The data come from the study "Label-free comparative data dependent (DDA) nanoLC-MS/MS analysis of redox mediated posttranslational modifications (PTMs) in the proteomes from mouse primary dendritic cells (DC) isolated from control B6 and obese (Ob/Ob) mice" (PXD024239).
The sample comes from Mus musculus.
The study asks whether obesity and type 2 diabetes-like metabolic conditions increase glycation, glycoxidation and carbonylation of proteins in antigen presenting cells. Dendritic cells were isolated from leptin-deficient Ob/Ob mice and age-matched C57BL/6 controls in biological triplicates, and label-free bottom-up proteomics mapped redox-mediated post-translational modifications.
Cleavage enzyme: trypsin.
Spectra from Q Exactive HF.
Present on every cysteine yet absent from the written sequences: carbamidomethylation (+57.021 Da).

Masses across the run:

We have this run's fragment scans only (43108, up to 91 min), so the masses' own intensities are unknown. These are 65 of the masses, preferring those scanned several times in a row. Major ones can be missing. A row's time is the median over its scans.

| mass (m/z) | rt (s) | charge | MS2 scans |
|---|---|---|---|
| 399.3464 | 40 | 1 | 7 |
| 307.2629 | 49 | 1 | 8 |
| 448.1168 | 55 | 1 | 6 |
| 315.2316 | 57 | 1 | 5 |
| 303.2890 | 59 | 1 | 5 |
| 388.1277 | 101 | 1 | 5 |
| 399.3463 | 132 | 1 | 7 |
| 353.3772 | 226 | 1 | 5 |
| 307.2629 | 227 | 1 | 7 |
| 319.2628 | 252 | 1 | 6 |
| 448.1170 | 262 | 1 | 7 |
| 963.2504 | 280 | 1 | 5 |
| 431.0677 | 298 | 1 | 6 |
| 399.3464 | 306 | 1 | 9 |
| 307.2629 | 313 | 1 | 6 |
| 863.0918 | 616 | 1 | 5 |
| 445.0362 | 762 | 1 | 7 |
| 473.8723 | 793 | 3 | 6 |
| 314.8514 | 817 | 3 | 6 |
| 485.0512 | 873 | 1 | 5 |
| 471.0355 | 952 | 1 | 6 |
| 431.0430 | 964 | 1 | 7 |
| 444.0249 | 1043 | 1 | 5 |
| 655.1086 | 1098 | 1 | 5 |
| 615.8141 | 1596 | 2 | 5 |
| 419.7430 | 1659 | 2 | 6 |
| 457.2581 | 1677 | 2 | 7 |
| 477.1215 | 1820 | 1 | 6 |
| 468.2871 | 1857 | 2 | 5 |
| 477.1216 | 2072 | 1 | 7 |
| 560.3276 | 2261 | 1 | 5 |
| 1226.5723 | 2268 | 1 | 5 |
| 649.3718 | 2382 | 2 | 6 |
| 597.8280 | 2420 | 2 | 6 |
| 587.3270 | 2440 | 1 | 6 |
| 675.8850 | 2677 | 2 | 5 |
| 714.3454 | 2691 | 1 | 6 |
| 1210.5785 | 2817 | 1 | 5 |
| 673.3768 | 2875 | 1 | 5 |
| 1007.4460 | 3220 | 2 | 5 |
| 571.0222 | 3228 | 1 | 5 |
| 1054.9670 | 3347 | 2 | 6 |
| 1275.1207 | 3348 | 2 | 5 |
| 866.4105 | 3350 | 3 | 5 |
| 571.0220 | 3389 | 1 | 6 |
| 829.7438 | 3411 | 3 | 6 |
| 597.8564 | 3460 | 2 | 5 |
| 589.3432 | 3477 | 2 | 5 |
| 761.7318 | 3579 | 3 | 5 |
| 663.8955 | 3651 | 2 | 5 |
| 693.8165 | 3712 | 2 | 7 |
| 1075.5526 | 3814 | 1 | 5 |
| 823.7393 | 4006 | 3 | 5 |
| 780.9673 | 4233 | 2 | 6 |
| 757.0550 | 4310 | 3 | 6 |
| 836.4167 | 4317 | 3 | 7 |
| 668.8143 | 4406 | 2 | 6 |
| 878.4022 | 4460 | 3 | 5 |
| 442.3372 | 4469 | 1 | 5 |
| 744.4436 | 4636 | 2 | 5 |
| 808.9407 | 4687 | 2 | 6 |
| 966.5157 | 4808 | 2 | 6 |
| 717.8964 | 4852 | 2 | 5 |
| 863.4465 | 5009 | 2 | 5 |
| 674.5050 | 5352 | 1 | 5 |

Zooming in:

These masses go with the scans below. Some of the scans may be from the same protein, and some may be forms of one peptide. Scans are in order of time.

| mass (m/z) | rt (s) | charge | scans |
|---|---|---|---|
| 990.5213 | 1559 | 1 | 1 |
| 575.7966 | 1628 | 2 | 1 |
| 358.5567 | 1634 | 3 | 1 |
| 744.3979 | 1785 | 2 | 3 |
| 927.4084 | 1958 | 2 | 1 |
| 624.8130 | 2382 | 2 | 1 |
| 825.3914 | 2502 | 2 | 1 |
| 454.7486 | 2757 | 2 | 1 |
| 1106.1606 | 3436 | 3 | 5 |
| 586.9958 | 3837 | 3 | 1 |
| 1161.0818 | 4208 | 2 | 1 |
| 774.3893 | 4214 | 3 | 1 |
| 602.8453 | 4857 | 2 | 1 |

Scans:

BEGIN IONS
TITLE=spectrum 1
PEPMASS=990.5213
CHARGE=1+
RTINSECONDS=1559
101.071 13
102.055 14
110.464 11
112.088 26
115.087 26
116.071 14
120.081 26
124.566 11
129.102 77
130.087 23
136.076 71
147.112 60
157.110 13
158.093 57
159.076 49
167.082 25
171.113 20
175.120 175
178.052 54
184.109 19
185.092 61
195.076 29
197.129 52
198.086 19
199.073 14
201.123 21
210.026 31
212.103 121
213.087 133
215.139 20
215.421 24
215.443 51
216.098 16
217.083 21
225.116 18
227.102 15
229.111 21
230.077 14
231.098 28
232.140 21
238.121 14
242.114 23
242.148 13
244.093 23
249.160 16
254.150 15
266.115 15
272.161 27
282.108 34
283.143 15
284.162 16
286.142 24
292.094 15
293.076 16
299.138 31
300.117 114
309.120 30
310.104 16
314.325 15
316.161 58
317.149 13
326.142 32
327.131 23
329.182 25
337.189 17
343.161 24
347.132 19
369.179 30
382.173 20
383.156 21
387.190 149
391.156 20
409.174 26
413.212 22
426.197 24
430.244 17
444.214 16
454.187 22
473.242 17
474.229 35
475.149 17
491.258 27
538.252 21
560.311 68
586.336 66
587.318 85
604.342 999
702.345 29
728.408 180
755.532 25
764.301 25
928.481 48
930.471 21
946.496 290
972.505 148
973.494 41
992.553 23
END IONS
Ion assignments:
- immonium R-NH3, 112.088
- y1-H2O, 157.110
- b2, 159.076
- y1, 175.120
- y2, 232.140
- b3, 272.161
- internal GID, 286.142
- b4, 387.190
- y5-NH3, 474.229
- y5, 491.258
- y6-H2O, 586.336
- y6-NH3, 587.318
- y6, 604.342
- y7-NH3, 702.345
- precursor-H2O, 972.505
- precursor-NH3, 973.494
Rank 1: TGIDLGTTGR [very strong]
Protein: RNA-binding protein 39 (Rbm39, Q8VH51)

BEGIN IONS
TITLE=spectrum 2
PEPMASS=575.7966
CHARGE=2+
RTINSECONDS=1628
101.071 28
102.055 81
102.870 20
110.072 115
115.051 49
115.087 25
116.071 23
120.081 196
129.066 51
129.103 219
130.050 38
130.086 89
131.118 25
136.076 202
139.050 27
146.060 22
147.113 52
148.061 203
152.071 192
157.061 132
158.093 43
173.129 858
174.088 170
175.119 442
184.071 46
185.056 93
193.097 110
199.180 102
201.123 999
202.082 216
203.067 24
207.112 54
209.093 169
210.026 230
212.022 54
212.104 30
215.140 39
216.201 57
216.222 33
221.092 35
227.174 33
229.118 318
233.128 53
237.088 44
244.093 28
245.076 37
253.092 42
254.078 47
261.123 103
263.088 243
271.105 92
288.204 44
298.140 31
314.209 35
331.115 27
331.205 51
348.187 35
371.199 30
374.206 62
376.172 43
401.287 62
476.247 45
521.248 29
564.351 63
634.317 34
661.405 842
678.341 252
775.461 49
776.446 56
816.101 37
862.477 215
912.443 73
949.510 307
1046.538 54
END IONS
Ion assignments:
- immonium Y, 136.076
- y1-NH3, 158.093
- a2, 174.088
- y1, 175.119
- b2-H2O, 184.071
- b2-NH3, 185.056
- b2, 202.082
- a3, 261.123
- b3-H2O, 271.105
- y2, 288.204
- y5^2+, 331.205
- internal PYL, 374.206
- y3, 401.287
- y4, 564.351
- y5, 661.405
- y7, 862.477
- y8, 949.510
Rank 1: NSSSNPYLIR [very strong]
Protein: Metastasis-associated protein MTA1 (Mta1, Q8K4B0) (or a close relative)

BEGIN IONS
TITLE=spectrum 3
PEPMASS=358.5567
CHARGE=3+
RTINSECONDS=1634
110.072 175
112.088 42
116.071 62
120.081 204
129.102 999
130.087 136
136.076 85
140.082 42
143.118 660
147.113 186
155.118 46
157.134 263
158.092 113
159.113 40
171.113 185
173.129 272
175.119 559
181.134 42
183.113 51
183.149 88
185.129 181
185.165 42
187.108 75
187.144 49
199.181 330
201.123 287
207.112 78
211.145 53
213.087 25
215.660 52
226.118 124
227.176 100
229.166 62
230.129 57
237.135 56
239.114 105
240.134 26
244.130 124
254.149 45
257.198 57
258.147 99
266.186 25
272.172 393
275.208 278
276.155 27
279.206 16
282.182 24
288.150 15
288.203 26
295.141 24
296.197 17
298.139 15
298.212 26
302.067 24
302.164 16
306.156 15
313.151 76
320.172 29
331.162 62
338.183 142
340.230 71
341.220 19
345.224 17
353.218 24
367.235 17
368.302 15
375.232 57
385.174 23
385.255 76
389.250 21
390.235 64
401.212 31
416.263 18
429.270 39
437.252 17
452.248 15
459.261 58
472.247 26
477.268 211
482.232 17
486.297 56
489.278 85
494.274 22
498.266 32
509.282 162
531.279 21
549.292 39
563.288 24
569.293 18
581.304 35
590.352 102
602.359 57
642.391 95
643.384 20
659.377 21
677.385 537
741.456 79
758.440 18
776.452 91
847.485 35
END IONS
Ion assignments:
- y1-H2O, 129.102
- y1-NH3, 130.087
- y1, 147.113
- y3-NH3^2+, 187.108
- a2, 199.181
- b2, 227.176
- y4-H2O^2+, 230.129
- internal AVS-H2O, 240.134
- y2-H2O, 257.198
- internal AVS, 258.147
- y2, 275.208
- b3, 298.212
- internal SDK-H2O, 313.151
- internal SDK, 331.162
- y3, 390.235
- y4-H2O, 459.261
- y4, 477.268
- y5, 590.352
- y6-H2O, 659.377
- y6, 677.385
- y7-H2O, 758.440
- y7, 776.452
- y8, 847.485
Rank 1: ILAVSLSDKK [very strong]
Protein: Complement C3 (C3, P01027)

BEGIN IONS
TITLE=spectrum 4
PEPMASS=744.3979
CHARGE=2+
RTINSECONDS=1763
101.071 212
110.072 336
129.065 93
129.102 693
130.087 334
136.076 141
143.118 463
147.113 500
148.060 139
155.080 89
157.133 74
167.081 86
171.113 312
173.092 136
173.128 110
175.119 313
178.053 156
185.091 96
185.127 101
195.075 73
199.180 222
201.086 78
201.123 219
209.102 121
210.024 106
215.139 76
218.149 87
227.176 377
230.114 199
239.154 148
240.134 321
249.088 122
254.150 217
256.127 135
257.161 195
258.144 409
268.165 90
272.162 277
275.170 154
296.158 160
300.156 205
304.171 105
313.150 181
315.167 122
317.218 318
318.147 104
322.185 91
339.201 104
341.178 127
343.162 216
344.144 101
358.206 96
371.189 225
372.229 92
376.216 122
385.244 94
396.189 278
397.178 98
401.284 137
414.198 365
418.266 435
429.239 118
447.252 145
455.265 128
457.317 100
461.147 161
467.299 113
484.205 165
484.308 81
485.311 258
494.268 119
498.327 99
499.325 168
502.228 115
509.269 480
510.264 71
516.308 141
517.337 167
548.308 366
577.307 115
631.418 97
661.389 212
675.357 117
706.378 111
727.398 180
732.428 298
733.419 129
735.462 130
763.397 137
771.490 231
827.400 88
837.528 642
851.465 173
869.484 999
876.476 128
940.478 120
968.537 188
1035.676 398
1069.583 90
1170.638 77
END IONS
Ion assignments:
- immonium Q, 101.071
- immonium H, 110.072
- y1-H2O, 129.102
- y1-NH3, 130.087
- a2, 143.118
- y1, 147.113
- b2, 171.113
- b3-CH4SO, 254.150
- y2-H2O, 257.161
- y2-NH3, 258.144
- y2, 275.170
- b3, 318.147
- internal HAI, 322.185
- y3-H2O, 358.206
- y3, 376.216
- y4-H2O, 429.239
- y4, 447.252
- b5-H2O, 502.228
- y5, 548.308
- y11-NH3^2+, 577.307
- y6, 661.389
- y7, 732.428
- b8, 827.400
- y8-H2O, 851.465
- y8, 869.484
- b9, 940.478
- y9, 968.537
- y10, 1069.583
- y11, 1170.638
Rank 1: GLM[Oxidation]TTVHAITATQK [very strong]
Protein: Glyceraldehyde-3-phosphate dehydrogenase (Gapdh, P16858)

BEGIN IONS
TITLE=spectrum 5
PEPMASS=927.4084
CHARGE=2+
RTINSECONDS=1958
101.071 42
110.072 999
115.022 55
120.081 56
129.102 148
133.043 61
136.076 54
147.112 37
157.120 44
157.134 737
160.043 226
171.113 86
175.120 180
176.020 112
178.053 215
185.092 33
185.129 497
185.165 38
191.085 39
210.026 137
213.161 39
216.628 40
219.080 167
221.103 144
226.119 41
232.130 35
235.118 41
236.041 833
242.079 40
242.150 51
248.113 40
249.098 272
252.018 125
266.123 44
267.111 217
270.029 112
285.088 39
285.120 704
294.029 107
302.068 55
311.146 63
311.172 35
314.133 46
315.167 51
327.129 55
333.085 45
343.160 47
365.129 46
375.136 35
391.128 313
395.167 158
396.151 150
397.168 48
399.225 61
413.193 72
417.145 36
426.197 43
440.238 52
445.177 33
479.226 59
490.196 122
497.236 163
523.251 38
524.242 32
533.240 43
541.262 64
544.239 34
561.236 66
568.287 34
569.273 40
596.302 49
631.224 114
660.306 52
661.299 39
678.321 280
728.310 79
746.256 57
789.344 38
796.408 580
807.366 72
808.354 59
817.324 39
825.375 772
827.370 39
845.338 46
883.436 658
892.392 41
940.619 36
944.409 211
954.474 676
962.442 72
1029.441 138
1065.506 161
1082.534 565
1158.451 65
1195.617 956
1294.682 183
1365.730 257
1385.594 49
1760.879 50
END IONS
Ion assignments:
- immonium Q, 101.071
- immonium H, 110.072
- immonium F, 120.081
- immonium C(cam), 133.043
- a2, 157.134
- b2, 185.129
- y2-H2O, 267.111
- y2, 285.120
- internal PSE, 314.133
- internal DCG, 333.085
- internal CGF, 365.129
- internal VDC, 375.136
- y3-H2O, 395.167
- y3-NH3, 396.151
- b4, 399.225
- internal PSEVQ, 541.262
- internal PSEVQH, 678.321
- y6, 728.310
- y7-H2O, 807.366
- y7-NH3, 808.354
- y7, 825.375
- b8, 892.392
- y8-H2O, 944.409
- y8, 962.442
- b9, 1029.441
Rank 1: AIVDCGFEHPSEVQHE [moderate]
Protein: Spliceosome RNA helicase Ddx39b (Ddx39b, Q9Z1N5) (or a close relative), if the peptide is right

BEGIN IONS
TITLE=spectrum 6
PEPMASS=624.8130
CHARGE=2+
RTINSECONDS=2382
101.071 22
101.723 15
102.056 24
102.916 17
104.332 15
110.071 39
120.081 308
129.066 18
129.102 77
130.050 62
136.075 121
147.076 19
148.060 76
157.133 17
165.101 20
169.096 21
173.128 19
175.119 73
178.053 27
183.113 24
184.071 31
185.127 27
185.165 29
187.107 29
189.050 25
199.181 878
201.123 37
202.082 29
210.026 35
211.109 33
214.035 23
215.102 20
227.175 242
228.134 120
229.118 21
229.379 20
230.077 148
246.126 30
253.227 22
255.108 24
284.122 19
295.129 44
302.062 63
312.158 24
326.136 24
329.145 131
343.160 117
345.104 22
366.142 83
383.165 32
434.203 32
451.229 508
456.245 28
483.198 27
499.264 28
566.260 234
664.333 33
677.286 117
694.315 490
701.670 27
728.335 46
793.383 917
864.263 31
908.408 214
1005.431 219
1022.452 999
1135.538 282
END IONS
Ion assignments:
- immonium Q, 101.071
- immonium E, 102.056
- immonium F, 120.081
- y1-H2O, 130.050
- y1, 148.060
- internal DV-CO, 187.107
- a2, 199.181
- internal ND-CO, 202.082
- internal DV, 215.102
- b2, 227.175
- internal LN, 228.134
- internal ND, 230.077
- y2, 295.129
- internal NDV, 329.145
- internal LND, 343.160
- y3-NH3, 434.203
- y3, 451.229
- b4, 456.245
- internal VQDR, 499.264
- y4, 566.260
- y5-NH3, 677.286
- y5, 694.315
- y6, 793.383
- y7, 908.408
- y8-NH3, 1005.431
- y8, 1022.452
- y9, 1135.538
Rank 1: ILNDVQDRFE [very strong]
Protein: Spliceosome RNA helicase Ddx39b (Ddx39b, Q9Z1N5) (or a close relative)

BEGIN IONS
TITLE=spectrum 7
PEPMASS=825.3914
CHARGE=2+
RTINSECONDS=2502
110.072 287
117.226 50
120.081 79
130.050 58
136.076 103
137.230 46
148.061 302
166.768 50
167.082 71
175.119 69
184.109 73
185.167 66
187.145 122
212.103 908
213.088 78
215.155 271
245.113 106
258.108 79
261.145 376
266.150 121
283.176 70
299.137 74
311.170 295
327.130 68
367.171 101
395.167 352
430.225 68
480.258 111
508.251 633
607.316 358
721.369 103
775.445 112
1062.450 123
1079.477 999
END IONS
Ion assignments:
- immonium H, 110.072
- y1-H2O, 130.050
- y1, 148.061
- internal PN-CO, 184.109
- internal PN, 212.103
- internal DP, 213.088
- b3, 258.108
- y2, 261.145
- internal PNV, 311.170
- internal DPN, 327.130
- a4, 367.171
- b4, 395.167
- a5, 480.258
- b5, 508.251
- b6, 607.316
- b7, 721.369
- b10-NH3, 1062.450
- b10, 1079.477
Rank 1: DAAHLVNQDDPNVLE [very strong]
Protein: Alanine--tRNA ligase, cytoplasmic (Aars1, Q8BGQ7)

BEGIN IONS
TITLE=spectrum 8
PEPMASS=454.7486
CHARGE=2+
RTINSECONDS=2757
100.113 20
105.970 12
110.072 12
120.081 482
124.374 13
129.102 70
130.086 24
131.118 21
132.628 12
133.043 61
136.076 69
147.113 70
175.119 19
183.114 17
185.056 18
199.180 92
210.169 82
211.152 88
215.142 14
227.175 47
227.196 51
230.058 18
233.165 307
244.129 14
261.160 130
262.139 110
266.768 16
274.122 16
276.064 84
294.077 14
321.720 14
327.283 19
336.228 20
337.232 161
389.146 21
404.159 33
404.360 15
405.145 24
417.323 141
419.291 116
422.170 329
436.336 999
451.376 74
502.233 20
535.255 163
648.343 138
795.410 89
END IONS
Ion assignments:
- immonium F, 120.081
- y1-H2O, 129.102
- y1-NH3, 130.086
- immonium C(cam), 133.043
- y1, 147.113
- internal LL-CO, 199.180
- internal LL, 227.175
- a2, 233.165
- y2-H2O, 244.129
- b2, 261.160
- y2, 262.139
- internal LC, 274.122
- internal CD, 276.064
- internal LCD, 389.146
- y3-H2O, 404.159
- y3-NH3, 405.145
- y3, 422.170
- internal LLCD, 502.233
- y4, 535.255
- y5, 648.343
- y6, 795.410
Rank 1: IFLLCDK [weak]; else LFLLCDK [weak]
Protein: Proto-oncogene c-Rel (Rel, P15307) (or a close relative)

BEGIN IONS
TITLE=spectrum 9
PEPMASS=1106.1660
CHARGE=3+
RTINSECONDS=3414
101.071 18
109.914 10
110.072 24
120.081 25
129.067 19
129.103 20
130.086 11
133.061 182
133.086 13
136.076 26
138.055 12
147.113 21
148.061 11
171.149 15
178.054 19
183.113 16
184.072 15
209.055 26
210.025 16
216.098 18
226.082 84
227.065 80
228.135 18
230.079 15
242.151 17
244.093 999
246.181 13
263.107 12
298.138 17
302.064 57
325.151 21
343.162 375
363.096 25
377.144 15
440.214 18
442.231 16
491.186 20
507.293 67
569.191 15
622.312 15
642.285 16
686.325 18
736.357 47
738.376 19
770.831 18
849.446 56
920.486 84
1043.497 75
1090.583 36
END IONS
Ion assignments:
- immonium Q, 101.071
- immonium H, 110.072
- immonium F, 120.081
- internal AG, 129.067
- y1-H2O, 129.103
- y1-NH3, 130.086
- y1, 147.113
- a2, 216.098
- b2-H2O, 226.082
- b2-NH3, 227.065
- internal QV, 228.135
- internal ND, 230.079
- internal AGI, 242.151
- b2, 244.093
- y2, 246.181
- b3-H2O, 325.151
- b3, 343.162
- internal SCD, 363.096
- internal DFN, 377.144
- b4, 442.231
- internal NDNF, 491.186
- y4, 507.293
- y6, 736.357
- y7, 849.446
- y8, 920.486
- y10, 1090.583
Rank 1: DQVVSCDFNSNSHSSTFDAGAGIALNDNFVK [strong]
Protein: Glyceraldehyde-3-phosphate dehydrogenase (Gapdh, P16858)

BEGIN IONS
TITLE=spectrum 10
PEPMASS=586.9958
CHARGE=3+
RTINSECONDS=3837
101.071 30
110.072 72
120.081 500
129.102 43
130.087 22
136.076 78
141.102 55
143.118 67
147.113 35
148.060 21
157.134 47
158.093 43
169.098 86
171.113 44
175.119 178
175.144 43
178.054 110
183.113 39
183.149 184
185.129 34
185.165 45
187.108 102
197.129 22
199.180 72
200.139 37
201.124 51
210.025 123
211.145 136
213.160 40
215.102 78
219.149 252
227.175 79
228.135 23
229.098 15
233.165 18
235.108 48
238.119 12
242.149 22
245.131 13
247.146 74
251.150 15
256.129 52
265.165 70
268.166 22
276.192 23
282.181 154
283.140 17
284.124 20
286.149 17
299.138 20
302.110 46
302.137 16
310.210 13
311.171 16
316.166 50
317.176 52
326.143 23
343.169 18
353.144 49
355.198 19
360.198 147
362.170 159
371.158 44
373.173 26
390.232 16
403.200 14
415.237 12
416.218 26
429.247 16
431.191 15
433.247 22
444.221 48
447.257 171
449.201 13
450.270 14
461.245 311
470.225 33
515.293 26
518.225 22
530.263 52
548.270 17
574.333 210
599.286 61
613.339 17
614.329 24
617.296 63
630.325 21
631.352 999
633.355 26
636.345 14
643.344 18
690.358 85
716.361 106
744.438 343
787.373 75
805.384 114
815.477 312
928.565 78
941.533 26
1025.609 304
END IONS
Ion assignments:
- immonium Q, 101.071
- immonium F, 120.081
- internal IG-CO, 143.118
- internal LA-CO, 157.134
- y1-NH3, 158.093
- internal VS-H2O, 169.098
- internal IG, 171.113
- y1, 175.119
- internal PL-CO, 183.149
- internal LA, 185.129
- internal VS, 187.108
- internal VP, 197.129
- internal PL, 211.145
- internal VD, 215.102
- a2, 219.149
- internal AIG, 242.149
- b2, 247.146
- internal PLA, 282.181
- internal DVS-H2O, 284.124
- y2-NH3, 286.149
- internal DVS, 302.137
- y3-NH3, 343.169
- y3, 360.198
- b3, 362.170
- a4, 433.247
- y4-NH3, 444.221
- b4, 461.245
- b5-H2O, 530.263
- b5, 548.270
- y5, 574.333
- y6-H2O, 613.339
- y6-NH3, 614.329
- b6-H2O, 617.296
- y6, 631.352
- b7-H2O, 716.361
- y7, 744.438
- y8, 815.477
- y9, 928.565
- y10, 1025.609
Rank 1: FVDVSSVPLAIGLTGQR [very strong]
Protein: RNA-binding protein 39 (Rbm39, Q8VH51)

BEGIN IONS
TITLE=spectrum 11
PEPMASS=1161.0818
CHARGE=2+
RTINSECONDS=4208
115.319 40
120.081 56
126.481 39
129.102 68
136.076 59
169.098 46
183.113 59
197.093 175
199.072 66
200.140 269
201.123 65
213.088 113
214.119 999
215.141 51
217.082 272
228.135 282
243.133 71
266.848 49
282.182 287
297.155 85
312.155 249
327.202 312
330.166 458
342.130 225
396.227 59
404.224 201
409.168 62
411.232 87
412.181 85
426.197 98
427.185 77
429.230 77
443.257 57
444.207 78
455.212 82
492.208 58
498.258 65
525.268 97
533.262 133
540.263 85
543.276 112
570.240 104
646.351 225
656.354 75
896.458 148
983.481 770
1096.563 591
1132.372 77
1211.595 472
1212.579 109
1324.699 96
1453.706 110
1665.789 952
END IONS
Ion assignments:
- immonium Y, 136.076
- internal IS-H2O, 183.113
- b2-NH3, 197.093
- internal SE-H2O, 199.072
- internal NI-CO, 200.140
- internal IS, 201.123
- internal PD, 213.088
- b2, 214.119
- internal EL-CO, 215.141
- internal SE, 217.082
- internal NI, 228.135
- internal EL, 243.133
- internal ISE-H2O, 312.155
- b3, 327.202
- internal ISE, 330.166
- internal PDE, 342.130
- b4-H2O, 396.227
- y3, 404.224
- internal NISE, 444.207
- internal ELPD, 455.212
- b5-H2O, 525.268
- y4, 533.262
- b5, 543.276
- internal PDEID, 570.240
- y5, 646.351
- b6, 656.354
- y7, 896.458
- y8, 983.481
- y9, 1096.563
- y10, 1211.595
- y11, 1324.699
- y12, 1453.706
- y14, 1665.789
Rank 1: VNISELPDEIDISSYIEQTR [very strong]
Protein: Spliceosome RNA helicase Ddx39b (Ddx39b, Q9Z1N5)

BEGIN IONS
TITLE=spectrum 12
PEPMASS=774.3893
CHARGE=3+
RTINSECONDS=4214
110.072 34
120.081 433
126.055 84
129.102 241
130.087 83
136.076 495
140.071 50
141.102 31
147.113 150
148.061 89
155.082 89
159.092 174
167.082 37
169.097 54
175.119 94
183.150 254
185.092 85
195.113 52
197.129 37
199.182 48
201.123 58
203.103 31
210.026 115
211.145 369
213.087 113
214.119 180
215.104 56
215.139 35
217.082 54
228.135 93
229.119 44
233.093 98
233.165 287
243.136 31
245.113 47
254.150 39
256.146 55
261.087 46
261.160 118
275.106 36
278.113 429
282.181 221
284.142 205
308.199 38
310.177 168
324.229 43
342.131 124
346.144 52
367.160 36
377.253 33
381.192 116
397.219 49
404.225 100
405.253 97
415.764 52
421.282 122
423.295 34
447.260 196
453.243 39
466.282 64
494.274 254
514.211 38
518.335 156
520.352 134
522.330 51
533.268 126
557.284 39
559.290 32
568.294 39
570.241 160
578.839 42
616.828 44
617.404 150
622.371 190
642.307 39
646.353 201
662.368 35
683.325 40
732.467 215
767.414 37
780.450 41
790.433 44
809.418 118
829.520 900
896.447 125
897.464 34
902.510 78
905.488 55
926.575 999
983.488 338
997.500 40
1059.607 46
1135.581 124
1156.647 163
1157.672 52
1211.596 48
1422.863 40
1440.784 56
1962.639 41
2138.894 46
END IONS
The same neutral mass as scan 11, at another charge and at about the same time. Shared peaks include scan 11's b2, y3, y4, y5, y7, y8 and y10.
Ion assignments:
- immonium Y, 136.076
- y1, 175.119
- b2, 214.119
- b3-NH3, 310.177
- y3, 404.225
- y4, 533.268
- y5, 646.353
- y6, 809.418
- y7, 896.447
- y8, 983.488
- y10, 1211.596
Rank 1: VNISELPDEIDISSYIEQTR [very strong]
Protein: Spliceosome RNA helicase Ddx39b (Ddx39b, Q9Z1N5)

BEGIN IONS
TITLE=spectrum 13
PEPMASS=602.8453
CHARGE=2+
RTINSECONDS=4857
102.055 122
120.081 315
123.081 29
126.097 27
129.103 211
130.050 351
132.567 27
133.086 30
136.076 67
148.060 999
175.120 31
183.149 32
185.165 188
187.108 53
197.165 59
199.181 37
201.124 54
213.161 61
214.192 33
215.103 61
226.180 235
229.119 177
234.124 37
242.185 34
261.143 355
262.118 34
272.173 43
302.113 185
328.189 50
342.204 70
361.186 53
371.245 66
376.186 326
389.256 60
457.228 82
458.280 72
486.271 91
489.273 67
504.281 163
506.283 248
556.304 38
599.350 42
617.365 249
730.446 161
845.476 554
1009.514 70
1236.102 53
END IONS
Ion assignments:
- immonium E, 102.055
- immonium F, 120.081
- y1-H2O, 130.050
- y1, 148.060
- internal VL-CO, 185.165
- internal DV-CO, 187.108
- internal DL-CO, 201.124
- internal VL, 213.161
- a2, 214.192
- internal DV, 215.103
- internal DL, 229.119
- b2, 242.185
- y2, 261.143
- internal LDV, 328.189
- y3-H2O, 342.204
- b3-H2O, 371.245
- internal LFD, 376.186
- b3, 389.256
- y4-H2O, 457.228
- b4-H2O, 486.271
- internal LFDL, 489.273
- b4, 504.281
- b5-H2O, 599.350
- b5, 617.365
- b6, 730.446
- b7, 845.476
Rank 1: KLFDLLDVLE [very strong]
Protein: Spliceosome RNA helicase Ddx39b (Ddx39b, Q9Z1N5) (or a close relative)

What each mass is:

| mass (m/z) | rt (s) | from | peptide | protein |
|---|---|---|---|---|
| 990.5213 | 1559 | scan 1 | TGIDLGTTGR | Rbm39 |
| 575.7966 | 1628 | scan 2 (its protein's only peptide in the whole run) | NSSSNPYLIR | Mta1 (or a close relative) (rests on one peptide) |
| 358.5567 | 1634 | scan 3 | ILAVSLSDKK | C3 |
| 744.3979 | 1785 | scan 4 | GLM[Oxidation]TTVHAITATQK | Gapdh |
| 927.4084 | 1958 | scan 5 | AIVDCGFEHPSEVQHE (uncertain) | Ddx39b (or a close relative), if the peptide is right |
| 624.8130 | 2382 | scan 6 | ILNDVQDRFE | Ddx39b (or a close relative) |
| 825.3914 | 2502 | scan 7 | DAAHLVNQDDPNVLE | Aars1 |
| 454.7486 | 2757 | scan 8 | IFLLCDK (I or L uncertain) | Rel (or a close relative) |
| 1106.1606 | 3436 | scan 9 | DQVVSCDFNSNSHSSTFDAGAGIALNDNFVK | Gapdh |
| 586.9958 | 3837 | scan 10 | FVDVSSVPLAIGLTGQR | Rbm39 |
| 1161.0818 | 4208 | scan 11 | VNISELPDEIDISSYIEQTR | Ddx39b |
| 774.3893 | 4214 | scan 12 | VNISELPDEIDISSYIEQTR | Ddx39b |
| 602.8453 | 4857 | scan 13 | KLFDLLDVLE | Ddx39b (or a close relative) |

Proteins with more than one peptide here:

- Scans 1 and 10: 2 peptides of RNA-binding protein 39 (Rbm39, Q8VH51). These scans cover residues 201-217 and 347-356 of its 530 residues.
- Scans 4 and 9: 2 peptides of Glyceraldehyde-3-phosphate dehydrogenase (Gapdh, P16858). These scans cover residues 171-184 and 277-307 of its 333 residues.
- Scans 6, 11, 12 and 13: 3 peptides of Spliceosome RNA helicase Ddx39b (Ddx39b, Q9Z1N5). These scans cover residues 277-286 and 399-428 of its 428 residues. 2 of the peptides could also come from a close relative. Scan 5 may belong here too.